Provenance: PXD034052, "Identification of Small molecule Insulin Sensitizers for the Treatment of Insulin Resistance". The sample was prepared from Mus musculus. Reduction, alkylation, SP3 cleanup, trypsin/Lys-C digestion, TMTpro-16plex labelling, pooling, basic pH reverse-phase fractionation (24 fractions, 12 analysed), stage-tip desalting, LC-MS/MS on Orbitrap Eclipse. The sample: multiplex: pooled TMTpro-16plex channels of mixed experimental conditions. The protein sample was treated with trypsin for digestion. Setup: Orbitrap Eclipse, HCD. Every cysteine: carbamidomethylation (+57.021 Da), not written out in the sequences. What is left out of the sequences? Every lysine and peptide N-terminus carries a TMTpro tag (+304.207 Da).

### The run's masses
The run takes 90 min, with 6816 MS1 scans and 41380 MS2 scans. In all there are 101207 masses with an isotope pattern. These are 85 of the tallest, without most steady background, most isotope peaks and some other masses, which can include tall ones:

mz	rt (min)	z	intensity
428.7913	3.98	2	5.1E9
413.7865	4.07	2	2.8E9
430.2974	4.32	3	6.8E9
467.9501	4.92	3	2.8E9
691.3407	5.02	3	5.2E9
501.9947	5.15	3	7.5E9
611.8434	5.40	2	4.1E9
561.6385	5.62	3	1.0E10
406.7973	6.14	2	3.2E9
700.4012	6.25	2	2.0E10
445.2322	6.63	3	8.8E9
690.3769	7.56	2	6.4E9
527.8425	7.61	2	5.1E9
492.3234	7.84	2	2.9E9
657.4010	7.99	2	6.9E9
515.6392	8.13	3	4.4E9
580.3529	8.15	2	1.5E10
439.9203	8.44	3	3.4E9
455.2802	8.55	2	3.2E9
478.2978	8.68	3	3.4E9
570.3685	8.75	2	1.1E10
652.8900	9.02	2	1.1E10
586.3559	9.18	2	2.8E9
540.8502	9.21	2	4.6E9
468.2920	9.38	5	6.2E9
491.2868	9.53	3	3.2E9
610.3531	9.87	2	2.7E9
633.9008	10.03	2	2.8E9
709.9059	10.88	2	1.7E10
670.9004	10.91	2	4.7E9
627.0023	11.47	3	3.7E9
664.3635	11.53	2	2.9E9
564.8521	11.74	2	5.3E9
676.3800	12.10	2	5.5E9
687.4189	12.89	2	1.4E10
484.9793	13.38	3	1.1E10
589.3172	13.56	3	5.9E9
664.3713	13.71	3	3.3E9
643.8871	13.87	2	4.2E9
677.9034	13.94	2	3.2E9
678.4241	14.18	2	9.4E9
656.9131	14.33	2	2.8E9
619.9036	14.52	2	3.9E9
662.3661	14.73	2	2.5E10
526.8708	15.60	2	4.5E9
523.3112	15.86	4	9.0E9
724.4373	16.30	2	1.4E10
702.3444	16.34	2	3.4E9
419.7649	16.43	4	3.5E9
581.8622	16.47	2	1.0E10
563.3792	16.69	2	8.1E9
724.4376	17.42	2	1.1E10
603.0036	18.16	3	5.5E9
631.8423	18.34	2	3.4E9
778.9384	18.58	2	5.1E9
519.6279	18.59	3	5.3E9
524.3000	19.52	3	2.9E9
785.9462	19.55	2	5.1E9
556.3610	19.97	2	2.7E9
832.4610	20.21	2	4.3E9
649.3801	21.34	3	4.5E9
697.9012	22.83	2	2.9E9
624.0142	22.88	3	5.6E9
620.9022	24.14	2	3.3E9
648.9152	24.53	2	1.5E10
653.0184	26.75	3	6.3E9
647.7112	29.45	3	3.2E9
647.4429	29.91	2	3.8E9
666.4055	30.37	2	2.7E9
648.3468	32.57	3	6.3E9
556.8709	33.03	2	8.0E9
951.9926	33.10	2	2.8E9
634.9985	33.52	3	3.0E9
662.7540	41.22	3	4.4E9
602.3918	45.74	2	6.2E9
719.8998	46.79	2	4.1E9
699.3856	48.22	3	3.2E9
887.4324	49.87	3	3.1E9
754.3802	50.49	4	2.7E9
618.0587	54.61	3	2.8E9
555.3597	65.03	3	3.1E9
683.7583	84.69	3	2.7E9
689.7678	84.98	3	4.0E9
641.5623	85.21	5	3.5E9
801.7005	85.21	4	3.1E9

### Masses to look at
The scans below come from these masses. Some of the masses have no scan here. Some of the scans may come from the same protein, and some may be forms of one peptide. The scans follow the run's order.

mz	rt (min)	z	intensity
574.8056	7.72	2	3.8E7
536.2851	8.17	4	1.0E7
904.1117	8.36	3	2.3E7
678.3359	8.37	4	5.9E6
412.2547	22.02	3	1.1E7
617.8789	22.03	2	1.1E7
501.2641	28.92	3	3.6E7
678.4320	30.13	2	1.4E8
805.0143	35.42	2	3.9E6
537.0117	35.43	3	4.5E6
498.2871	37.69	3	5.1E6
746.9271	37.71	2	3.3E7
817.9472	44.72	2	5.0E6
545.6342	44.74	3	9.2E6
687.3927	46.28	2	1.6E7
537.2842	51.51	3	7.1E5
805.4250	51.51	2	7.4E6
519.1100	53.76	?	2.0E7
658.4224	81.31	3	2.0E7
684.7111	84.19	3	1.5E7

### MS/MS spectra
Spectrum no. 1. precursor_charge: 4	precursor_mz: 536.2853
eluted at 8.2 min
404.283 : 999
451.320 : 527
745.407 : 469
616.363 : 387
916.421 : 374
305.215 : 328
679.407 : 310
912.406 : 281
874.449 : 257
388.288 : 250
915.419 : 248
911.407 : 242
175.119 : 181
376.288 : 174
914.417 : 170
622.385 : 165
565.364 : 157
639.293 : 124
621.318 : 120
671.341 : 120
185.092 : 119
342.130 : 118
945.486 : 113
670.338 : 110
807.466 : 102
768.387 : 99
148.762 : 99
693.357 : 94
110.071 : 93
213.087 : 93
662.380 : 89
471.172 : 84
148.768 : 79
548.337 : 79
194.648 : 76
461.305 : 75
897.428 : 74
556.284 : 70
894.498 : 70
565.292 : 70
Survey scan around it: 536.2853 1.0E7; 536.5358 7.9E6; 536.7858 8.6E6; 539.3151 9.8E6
Candidate sequences:
1. VPDEEATTTSGAGGNK (confidence 99%)
Peak identities: 185.092 (internal PD-CO); 213.087 (internal PD); 305.215 (whole tag); 342.130 (internal PDE); 376.288 (a1); 404.283 (b1); 451.320 (y1); 471.172 (internal PDEE); 548.337 (y2-NH3); 565.364 (y2); 616.363 (b3); 622.385 (y3); 662.380 (y4-NH3); 679.407 (y4); 745.407 (b4); 807.466 (y6); 874.449 (b5); 894.498 (y7); 945.486 (b6)

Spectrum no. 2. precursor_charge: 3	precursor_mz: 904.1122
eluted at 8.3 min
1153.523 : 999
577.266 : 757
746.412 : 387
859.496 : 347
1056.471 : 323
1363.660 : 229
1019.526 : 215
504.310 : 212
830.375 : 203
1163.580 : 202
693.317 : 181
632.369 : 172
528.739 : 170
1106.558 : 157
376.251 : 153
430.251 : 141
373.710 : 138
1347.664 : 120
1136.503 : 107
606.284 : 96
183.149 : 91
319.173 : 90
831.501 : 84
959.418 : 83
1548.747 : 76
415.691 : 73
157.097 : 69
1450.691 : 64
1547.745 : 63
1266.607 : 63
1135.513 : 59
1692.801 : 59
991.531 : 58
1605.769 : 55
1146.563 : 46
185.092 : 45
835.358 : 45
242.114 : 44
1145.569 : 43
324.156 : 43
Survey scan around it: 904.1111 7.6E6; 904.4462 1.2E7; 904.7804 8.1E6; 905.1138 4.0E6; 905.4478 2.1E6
Candidate sequences:
1. AQQNLCSGPSPLPPEHSGTEGSR (confidence 99%)
Peak identities: 157.097 (internal PS-CO); 185.092 (internal PS); 242.114 (internal SGP); 319.173 (y3); 324.156 (internal PPE); 376.251 (b1); 415.691 (y8^2); 504.310 (b2); 528.739 (y10^2); 577.266 (y11^2); 606.284 (y6); 632.369 (b3); 693.317 (y7); 746.412 (b4); 830.375 (y8); 831.501 (a5); 859.496 (b5); 959.418 (y9); 991.531 (a6); 1019.526 (b6); 1056.471 (y10); 1106.558 (b7); 1135.513 (y11-H2O); 1136.503 (y11-NH3); 1145.569 (b8-H2O); 1146.563 (b8-NH3); 1153.523 (y11); 1163.580 (b8); 1266.607 (y12); 1347.664 (b10); 1363.660 (y13); 1450.691 (y14); 1547.745 (y15); 1548.747 (y15 13C)

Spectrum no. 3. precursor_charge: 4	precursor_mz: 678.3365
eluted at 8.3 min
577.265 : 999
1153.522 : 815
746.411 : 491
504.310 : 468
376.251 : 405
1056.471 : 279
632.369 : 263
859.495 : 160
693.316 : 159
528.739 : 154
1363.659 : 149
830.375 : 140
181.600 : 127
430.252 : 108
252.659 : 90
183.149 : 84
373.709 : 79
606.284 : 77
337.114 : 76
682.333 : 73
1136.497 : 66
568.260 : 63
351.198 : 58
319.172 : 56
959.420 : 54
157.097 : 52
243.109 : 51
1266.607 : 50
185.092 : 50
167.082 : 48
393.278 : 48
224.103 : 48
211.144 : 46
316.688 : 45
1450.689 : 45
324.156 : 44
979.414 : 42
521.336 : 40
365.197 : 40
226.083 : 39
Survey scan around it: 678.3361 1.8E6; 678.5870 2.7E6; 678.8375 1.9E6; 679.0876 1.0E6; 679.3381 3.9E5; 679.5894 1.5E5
The same neutral mass as scan 2, in a different charge state and at about the same time. Recurring here: that scan's y9, y10, y10^2, y11, y11^2, y12, y13 and y14.
Candidate sequences:
1. AQQNLCSGPSPLPPEHSGTEGSR (confidence 99%)
Peak identities: 157.097 (internal PS-CO); 167.082 (internal PS-H2O); 183.149 (internal PL-CO); 185.092 (internal PS); 211.144 (internal PL); 243.109 (internal QN); 319.172 (y3); 324.156 (internal PPE); 376.251 (b1); 504.310 (b2); 528.739 (y10^2); 568.260 (y11-H2O^2); 577.265 (y11^2); 606.284 (y6); 632.369 (b3); 682.333 (y13^2); 693.316 (y7); 746.411 (b4); 830.375 (y8); 859.495 (b5); 959.420 (y9); 1056.471 (y10); 1136.497 (y11-NH3); 1153.522 (y11); 1266.607 (y12); 1363.659 (y13); 1450.689 (y14)

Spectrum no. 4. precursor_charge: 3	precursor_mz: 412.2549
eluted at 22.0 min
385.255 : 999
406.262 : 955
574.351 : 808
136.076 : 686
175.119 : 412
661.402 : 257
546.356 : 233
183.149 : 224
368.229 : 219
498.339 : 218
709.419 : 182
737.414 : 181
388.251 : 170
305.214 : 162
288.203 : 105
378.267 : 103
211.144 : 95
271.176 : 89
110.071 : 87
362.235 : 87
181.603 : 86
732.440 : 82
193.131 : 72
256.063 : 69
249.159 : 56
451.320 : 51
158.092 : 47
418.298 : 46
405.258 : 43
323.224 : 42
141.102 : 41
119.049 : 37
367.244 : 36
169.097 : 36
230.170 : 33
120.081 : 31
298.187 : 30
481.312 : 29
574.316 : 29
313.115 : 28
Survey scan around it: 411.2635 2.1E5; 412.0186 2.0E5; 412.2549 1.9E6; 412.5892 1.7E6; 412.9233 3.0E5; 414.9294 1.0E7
Candidate sequences:
1. TPAYIPIR (confidence 99%)
Peak identities: 136.076 (imm. Y); 141.102 (internal PA-CO); 158.092 (y1-NH3); 169.097 (internal PA); 175.119 (y1); 183.149 (internal IP-CO); 193.131 (y3^2); 211.144 (internal IP); 271.176 (y2-NH3); 288.203 (y2); 305.214 (whole tag); 367.244 (y3-H2O); 368.229 (y3-NH3); 378.267 (a1); 385.255 (y3); 406.262 (b1); 481.312 (y4-NH3); 498.339 (y4); 546.356 (a3); 574.351 (b3); 661.402 (y5); 709.419 (a4); 732.440 (y6); 737.414 (b4)

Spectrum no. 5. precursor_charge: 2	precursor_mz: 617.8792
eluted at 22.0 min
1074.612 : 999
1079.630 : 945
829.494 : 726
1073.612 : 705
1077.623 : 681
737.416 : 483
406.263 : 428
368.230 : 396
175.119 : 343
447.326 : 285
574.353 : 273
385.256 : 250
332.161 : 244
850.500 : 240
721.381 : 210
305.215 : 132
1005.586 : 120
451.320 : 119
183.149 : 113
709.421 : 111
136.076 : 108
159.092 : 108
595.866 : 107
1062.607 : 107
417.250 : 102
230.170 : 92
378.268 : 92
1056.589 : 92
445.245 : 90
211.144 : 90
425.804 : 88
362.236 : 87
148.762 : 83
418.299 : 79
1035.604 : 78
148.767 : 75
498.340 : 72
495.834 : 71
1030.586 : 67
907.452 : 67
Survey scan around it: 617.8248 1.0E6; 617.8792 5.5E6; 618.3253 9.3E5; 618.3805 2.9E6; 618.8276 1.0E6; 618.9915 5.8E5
The same neutral mass as scan 4, at another charge and at about the same time. Recurring here: scan 4's b1, b3, b4, y1, y3 and y4.
Candidate sequences:
1. TPAYIPIR (confidence 95%)
Peak identities: 136.076 (imm. Y); 175.119 (y1); 305.215 (whole tag); 332.161 (internal PAY); 368.230 (y3-NH3); 378.268 (a1); 385.256 (y3); 406.263 (b1); 445.245 (internal PAYI); 498.340 (y4); 574.353 (b3); 709.421 (a4); 737.416 (b4); 829.494 (y7); 850.500 (b5)

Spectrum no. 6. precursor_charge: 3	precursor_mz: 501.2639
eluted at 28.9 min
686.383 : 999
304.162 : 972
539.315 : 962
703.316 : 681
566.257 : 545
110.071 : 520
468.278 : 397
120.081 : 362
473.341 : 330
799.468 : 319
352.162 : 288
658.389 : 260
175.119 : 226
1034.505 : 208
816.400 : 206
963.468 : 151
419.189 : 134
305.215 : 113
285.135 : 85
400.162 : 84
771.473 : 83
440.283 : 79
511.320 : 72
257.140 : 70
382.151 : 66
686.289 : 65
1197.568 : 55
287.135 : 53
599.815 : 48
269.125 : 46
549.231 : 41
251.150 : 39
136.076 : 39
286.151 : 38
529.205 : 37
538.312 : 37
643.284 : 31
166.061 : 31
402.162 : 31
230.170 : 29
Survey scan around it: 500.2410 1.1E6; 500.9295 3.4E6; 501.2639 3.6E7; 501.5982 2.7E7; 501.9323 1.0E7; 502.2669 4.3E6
Candidate sequences:
1. YAFIHFDER (confidence 99%)
Peak identities: 110.071 (imm. H); 120.081 (imm. F); 136.076 (imm. Y); 175.119 (y1); 251.150 (internal IH); 257.140 (internal HF-CO); 285.135 (internal HF); 286.151 (y2-H2O); 287.135 (y2-NH3); 304.162 (y2); 305.215 (whole tag); 352.162 (y5^2); 400.162 (internal HFD); 402.162 (y3-NH3); 419.189 (y3); 440.283 (a1); 468.278 (b1); 511.320 (a2); 529.205 (internal HFDE); 539.315 (b2); 549.231 (y4-NH3); 566.257 (y4); 599.815 (b7^2); 658.389 (a3); 686.289 (y5-NH3); 686.383 (b3); 703.316 (y5); 771.473 (a4); 799.468 (b4); 816.400 (y6); 963.468 (y7); 1034.505 (y8)

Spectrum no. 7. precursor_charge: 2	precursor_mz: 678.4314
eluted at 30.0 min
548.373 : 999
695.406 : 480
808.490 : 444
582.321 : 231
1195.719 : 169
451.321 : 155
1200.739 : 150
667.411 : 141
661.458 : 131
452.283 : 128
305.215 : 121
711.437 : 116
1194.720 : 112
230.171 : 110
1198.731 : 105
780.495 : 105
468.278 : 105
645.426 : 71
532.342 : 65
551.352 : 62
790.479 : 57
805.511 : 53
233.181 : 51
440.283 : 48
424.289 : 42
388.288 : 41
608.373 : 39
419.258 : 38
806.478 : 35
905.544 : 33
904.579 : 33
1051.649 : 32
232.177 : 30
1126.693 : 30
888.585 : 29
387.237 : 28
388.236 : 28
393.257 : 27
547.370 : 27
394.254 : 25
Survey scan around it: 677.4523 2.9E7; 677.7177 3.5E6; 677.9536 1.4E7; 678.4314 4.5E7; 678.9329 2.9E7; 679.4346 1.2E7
Candidate sequences:
1. FVGSIPK (confidence 99%)
Peak identities: 305.215 (whole tag); 394.254 (y5-H2O^2); 424.289 (a1); 451.321 (y1); 452.283 (b1); 548.373 (y2); 551.352 (b2); 608.373 (b3); 661.458 (y3); 667.411 (a4); 695.406 (b4); 780.495 (a5); 790.479 (b5-H2O); 805.511 (y5); 808.490 (b5); 904.579 (y6); 905.544 (b6)

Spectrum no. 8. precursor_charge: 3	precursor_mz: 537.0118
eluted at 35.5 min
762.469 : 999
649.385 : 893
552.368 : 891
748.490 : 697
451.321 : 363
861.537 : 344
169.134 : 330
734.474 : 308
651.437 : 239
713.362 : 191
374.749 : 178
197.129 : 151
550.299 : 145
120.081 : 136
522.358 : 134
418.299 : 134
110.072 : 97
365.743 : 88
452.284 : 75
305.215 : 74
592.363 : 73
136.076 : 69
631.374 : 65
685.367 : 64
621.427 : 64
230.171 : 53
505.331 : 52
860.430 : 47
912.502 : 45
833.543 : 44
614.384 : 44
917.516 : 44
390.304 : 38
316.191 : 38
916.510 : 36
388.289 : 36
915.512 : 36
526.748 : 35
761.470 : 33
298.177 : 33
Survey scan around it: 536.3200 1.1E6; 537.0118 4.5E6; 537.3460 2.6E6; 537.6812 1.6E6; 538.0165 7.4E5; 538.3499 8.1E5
Candidate sequences:
1. LSSGIVPVTK (confidence 99%)
Peak identities: 169.134 (internal VP-CO); 197.129 (internal VP); 298.177 (internal PVT); 305.215 (whole tag); 365.743 (y4-H2O^2); 374.749 (y4^2); 390.304 (a1); 418.299 (b1); 451.321 (y1); 505.331 (b2); 552.368 (y2); 592.363 (b3); 631.374 (b4-H2O); 649.385 (b4); 651.437 (y3); 734.474 (a5); 748.490 (y4); 762.469 (b5); 833.543 (a6); 861.537 (b6)

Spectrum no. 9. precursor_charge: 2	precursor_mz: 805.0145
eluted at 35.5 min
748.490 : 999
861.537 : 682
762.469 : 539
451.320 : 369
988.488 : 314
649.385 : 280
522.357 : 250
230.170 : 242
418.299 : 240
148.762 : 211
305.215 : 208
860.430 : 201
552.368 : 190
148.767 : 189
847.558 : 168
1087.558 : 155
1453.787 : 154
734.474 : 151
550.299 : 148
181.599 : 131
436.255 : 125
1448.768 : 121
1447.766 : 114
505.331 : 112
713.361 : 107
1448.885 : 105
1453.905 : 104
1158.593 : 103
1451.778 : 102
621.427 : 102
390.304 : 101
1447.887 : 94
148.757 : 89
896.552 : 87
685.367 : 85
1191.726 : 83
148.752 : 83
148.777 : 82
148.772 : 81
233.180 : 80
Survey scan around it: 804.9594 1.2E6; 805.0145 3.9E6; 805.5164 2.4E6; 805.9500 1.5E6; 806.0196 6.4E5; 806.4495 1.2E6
The same neutral mass as scan 8, at another charge and at about the same time. Recurring here: that scan's b1, b2, b4, b5, b6, y1, y2 and y4.
Candidate sequences:
1. LSSGIVPVTK (confidence 99%)
Peak identities: 305.215 (whole tag); 390.304 (a1); 418.299 (b1); 451.320 (y1); 505.331 (b2); 552.368 (y2); 649.385 (b4); 734.474 (a5); 748.490 (y4); 762.469 (b5); 847.558 (y5); 861.537 (b6); 1191.726 (y9)

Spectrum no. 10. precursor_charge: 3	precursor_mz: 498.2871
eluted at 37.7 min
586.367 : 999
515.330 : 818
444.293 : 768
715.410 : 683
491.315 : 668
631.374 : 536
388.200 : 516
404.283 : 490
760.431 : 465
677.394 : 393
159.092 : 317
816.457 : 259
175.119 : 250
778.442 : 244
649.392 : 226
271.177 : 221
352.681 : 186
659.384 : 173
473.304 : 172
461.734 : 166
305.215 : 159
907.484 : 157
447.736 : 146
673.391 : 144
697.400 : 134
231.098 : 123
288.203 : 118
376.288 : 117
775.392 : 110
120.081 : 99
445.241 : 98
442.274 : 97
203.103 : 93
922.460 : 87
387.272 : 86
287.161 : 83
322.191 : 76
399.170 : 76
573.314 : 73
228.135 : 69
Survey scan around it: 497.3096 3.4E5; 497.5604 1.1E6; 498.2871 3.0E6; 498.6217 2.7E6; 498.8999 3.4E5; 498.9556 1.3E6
Candidate sequences:
1. VSWTEAAGVIR (confidence 99%)
Peak identities: 159.092 (imm. W); 175.119 (y1); 203.103 (internal TE-CO); 228.135 (internal AGV); 231.098 (internal TE); 271.177 (y2-NH3); 288.203 (y2); 305.215 (whole tag); 376.288 (a1); 387.272 (y3); 404.283 (b1); 444.293 (y4); 473.304 (b2-H2O); 491.315 (b2); 515.330 (y5); 586.367 (y6); 659.384 (b3-H2O); 677.394 (b3); 697.400 (y7-H2O); 715.410 (y7); 760.431 (b4-H2O); 778.442 (b4); 816.457 (y8); 907.484 (b5)

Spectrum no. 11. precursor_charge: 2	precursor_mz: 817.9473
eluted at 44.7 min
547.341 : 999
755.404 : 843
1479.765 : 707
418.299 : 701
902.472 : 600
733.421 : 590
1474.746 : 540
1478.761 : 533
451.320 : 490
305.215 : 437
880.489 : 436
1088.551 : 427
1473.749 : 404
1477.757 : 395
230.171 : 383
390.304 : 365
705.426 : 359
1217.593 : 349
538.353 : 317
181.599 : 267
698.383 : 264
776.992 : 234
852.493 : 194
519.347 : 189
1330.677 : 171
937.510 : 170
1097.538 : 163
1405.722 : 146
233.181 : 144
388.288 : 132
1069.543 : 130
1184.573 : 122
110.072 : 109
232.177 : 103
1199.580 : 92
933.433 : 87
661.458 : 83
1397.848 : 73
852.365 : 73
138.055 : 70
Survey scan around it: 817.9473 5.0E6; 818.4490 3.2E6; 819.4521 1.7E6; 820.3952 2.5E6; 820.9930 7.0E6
Candidate sequences:
1. LEWFGCSK (confidence 99%)
Peak identities: 305.215 (whole tag); 390.304 (a1); 418.299 (b1); 451.320 (y1); 519.347 (a2); 538.353 (y2); 547.341 (b2); 698.383 (y3); 705.426 (a3); 733.421 (b3); 755.404 (y4); 852.493 (a4); 880.489 (b4); 902.472 (y5); 937.510 (b5); 1069.543 (a6); 1088.551 (y6); 1097.538 (b6); 1184.573 (b7); 1199.580 (y7-H2O); 1217.593 (y7)

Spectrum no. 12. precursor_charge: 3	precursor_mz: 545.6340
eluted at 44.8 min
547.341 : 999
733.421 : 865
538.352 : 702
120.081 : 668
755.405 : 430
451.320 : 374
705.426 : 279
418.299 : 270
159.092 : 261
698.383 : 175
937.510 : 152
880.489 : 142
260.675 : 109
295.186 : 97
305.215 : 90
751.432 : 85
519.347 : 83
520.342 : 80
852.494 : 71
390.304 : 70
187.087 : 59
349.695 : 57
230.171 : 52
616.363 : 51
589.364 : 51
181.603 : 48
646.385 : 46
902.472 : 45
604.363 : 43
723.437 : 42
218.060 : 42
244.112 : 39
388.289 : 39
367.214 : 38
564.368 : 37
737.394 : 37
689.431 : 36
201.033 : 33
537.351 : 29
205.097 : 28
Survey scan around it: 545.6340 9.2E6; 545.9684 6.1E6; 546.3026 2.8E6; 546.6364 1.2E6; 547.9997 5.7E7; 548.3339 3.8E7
Same neutral mass as scan 11, at another charge and at about the same time. Shared peaks include scan 11's b3, b4, b5, y1, y2, y3, y4 and y5.
Candidate sequences:
1. LEWFGCSK (confidence 99%)
Peak identities: 120.081 (imm. F); 159.092 (imm. W); 205.097 (internal FG); 218.060 (internal GC); 260.675 (y2-H2O^2); 305.215 (whole tag); 349.695 (y3^2); 390.304 (a1); 418.299 (b1); 451.320 (y1); 519.347 (a2); 520.342 (y2-H2O); 538.352 (y2); 547.341 (b2); 698.383 (y3); 705.426 (a3); 733.421 (b3); 737.394 (y4-H2O); 755.405 (y4); 852.494 (a4); 880.489 (b4); 902.472 (y5); 937.510 (b5)

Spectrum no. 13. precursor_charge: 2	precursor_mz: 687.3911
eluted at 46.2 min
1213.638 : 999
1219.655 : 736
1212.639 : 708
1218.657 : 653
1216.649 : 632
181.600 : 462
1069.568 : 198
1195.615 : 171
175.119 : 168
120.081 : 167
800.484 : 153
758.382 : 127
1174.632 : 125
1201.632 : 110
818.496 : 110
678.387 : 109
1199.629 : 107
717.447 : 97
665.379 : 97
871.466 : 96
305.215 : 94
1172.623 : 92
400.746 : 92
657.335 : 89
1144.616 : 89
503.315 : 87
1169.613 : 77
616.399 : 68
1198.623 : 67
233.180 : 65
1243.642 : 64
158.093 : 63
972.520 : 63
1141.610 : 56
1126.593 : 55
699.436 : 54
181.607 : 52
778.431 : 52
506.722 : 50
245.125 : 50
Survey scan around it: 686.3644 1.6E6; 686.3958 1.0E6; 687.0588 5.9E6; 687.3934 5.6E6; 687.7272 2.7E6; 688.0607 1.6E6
Candidate sequences:
1. PTLTTFFSR (confidence 99%)
Peak identities: 120.081 (imm. F); 158.093 (y1-NH3); 175.119 (y1); 245.125 (y2-NH3); 305.215 (whole tag); 503.315 (b2); 616.399 (b3); 657.335 (y5); 678.387 (precursor-H2O^2); 699.436 (b4-H2O); 717.447 (b4); 758.382 (y6); 800.484 (b5-H2O); 818.496 (b5); 871.466 (y7); 972.520 (y8)

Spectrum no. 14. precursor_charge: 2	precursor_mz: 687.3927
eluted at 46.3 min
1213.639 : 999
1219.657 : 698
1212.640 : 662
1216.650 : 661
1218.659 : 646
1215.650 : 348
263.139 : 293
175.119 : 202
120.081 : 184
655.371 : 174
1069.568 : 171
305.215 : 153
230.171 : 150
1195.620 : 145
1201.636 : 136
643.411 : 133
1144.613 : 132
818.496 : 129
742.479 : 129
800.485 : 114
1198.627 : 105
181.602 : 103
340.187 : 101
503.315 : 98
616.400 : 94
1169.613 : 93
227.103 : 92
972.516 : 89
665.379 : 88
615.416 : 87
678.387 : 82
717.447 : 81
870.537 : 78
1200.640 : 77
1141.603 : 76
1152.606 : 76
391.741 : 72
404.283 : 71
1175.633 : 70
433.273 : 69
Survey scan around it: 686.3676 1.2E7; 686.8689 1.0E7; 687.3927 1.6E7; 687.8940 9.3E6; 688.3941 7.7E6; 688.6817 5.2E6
The same precursor as scan 13 and at about the same time. The peaks in common include that scan's b2, b3, b4, b5, y1 and y8.
Candidate sequences:
1. PTLTTFFSR (confidence 90%)
Peak identities: 120.081 (imm. F); 175.119 (y1); 305.215 (whole tag); 503.315 (b2); 616.400 (b3); 678.387 (precursor-H2O^2); 717.447 (b4); 800.485 (b5-H2O); 818.496 (b5); 972.516 (y8)

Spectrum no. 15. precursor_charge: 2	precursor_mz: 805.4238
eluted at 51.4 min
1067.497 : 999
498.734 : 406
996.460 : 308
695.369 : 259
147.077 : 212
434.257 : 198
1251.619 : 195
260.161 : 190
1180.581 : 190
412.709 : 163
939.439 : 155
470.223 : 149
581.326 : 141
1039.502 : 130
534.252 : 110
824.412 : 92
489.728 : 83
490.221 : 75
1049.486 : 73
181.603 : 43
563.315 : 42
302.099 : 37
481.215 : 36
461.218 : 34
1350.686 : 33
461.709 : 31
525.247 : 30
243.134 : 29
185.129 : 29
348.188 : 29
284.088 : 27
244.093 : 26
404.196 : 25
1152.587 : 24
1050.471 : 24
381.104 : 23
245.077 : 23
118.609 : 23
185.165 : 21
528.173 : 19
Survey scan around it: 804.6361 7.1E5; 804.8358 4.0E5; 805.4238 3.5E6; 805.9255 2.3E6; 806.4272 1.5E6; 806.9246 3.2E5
Candidate sequences:
1. EFNEDGALAVLQ (confidence 99%)
Peak identities: 147.077 (y1); 185.129 (internal AL); 243.134 (y2-NH3); 244.093 (internal NE); 245.077 (internal ED); 260.161 (y2); 284.088 (internal EDG-H2O); 302.099 (internal EDG); 434.257 (b1); 563.315 (b2-H2O); 581.326 (b2); 695.369 (b3); 824.412 (b4); 939.439 (b5); 996.460 (b6); 1039.502 (a7); 1049.486 (b7-H2O); 1050.471 (b7-NH3); 1067.497 (b7); 1152.587 (a8); 1180.581 (b8); 1251.619 (b9); 1350.686 (b10)

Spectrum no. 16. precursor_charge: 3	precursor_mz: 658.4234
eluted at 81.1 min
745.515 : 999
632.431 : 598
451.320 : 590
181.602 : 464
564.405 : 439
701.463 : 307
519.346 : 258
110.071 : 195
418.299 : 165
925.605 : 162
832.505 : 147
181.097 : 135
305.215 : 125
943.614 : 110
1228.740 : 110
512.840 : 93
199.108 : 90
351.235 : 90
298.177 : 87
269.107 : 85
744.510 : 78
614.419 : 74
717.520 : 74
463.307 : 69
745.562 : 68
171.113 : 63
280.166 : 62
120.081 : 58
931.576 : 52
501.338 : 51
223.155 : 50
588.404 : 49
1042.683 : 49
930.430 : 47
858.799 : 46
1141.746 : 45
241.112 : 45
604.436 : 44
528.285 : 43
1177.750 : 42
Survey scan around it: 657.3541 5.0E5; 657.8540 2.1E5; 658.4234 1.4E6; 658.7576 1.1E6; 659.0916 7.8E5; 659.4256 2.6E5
Candidate sequences:
1. LTLLPTVVMHLK (confidence 99%)
Peak identities: 110.071 (imm. H); 171.113 (internal PT-CO); 181.097 (internal PT-H2O); 199.108 (internal PT); 241.112 (internal MH-CO); 269.107 (internal MH); 280.166 (internal PTV-H2O); 298.177 (internal PTV); 305.215 (whole tag); 351.235 (y3^2); 418.299 (b1); 451.320 (y1); 501.338 (b2-H2O); 519.346 (b2); 528.285 (internal PTVVM); 564.405 (y2); 604.436 (a3); 614.419 (b3-H2O); 632.431 (b3); 701.463 (y3); 717.520 (a4); 745.515 (b4); 832.505 (y4); 925.605 (b6-H2O); 931.576 (y5); 943.614 (b6); 1042.683 (b7); 1141.746 (b8); 1228.740 (y8)

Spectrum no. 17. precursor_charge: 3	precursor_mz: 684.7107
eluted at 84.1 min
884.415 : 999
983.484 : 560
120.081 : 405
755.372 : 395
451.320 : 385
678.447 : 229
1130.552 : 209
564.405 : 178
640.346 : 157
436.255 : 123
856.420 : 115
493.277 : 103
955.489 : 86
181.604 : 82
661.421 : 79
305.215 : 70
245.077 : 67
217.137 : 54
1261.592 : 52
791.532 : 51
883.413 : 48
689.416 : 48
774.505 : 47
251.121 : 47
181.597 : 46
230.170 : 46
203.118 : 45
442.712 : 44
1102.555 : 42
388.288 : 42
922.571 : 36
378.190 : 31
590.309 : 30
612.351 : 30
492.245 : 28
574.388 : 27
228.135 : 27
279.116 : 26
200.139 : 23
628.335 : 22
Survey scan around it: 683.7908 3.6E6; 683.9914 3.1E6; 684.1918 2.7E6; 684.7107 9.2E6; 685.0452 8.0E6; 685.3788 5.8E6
Candidate sequences:
1. MGFDEVFMINLK (confidence 99%)
Peak identities: 120.081 (imm. F); 200.139 (internal IN-CO); 228.135 (internal IN); 245.077 (internal DE); 251.121 (internal FM-CO); 279.116 (internal FM); 305.215 (whole tag); 436.255 (b1); 451.320 (y1); 493.277 (b2); 564.405 (y2); 612.351 (a3); 640.346 (b3); 661.421 (y3-NH3); 678.447 (y3); 755.372 (b4); 774.505 (y4-NH3); 791.532 (y4); 856.420 (a5); 884.415 (b5); 922.571 (y5); 955.489 (a6); 983.484 (b6); 1102.555 (a7); 1130.552 (b7); 1261.592 (b8)

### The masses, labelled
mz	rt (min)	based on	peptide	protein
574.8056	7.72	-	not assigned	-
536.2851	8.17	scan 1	VPDEEATTTSGAGGNK	Spn
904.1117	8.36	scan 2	AQQNLCSGPSPLPPEHSGTEGSR	Ppp1r18
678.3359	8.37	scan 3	AQQNLCSGPSPLPPEHSGTEGSR	Ppp1r18
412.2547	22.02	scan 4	TPAYIPIR	Colgalt1
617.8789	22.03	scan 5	TPAYIPIR	Colgalt1
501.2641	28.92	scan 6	YAFIHFDER	Syncrip
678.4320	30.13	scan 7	FVGSIPK	Syncrip
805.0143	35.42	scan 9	LSSGIVPVTK	Ppp1r18
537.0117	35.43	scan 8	LSSGIVPVTK	Ppp1r18
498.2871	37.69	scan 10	VSWTEAAGVIR	Cryzl1
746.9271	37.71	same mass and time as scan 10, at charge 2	VSWTEAAGVIR	Cryzl1
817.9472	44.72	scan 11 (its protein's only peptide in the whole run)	LEWFGCSK	Fkrp (rests on one peptide)
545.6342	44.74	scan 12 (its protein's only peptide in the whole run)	LEWFGCSK	Fkrp (rests on one peptide)
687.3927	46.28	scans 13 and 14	PTLTTFFSR	Spn
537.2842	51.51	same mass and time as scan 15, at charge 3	EFNEDGALAVLQ	Syncrip
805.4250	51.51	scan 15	EFNEDGALAVLQ	Syncrip
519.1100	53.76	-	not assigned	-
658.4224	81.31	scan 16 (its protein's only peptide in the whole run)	LTLLPTVVMHLK	Iws1 (rests on one peptide)
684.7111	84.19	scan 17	MGFDEVFMINLK	Colgalt1

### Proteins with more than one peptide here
- Scans 1, 13 and 14: 2 peptides of Leukosialin (Spn, P15702). These scans cover residues 303-318 and 332-340 of its 395 residues.
- Scans 2, 3, 8 and 9: 2 peptides of Phostensin (Ppp1r18, Q8BQ30). These scans cover residues 283-292 and 372-394 of its 594 residues.
- Scans 4, 5 and 17: 2 peptides of Procollagen galactosyltransferase 1 (Colgalt1, Q8K297). These scans cover residues 209-216 and 333-344 of its 617 residues.
- Scans 6, 7 and 15: 3 peptides of Heterogeneous nuclear ribonucleoprotein Q (Syncrip, Q7TMK9). These scans cover residues 67-78, 246-252 and 373-381 of its 623 residues.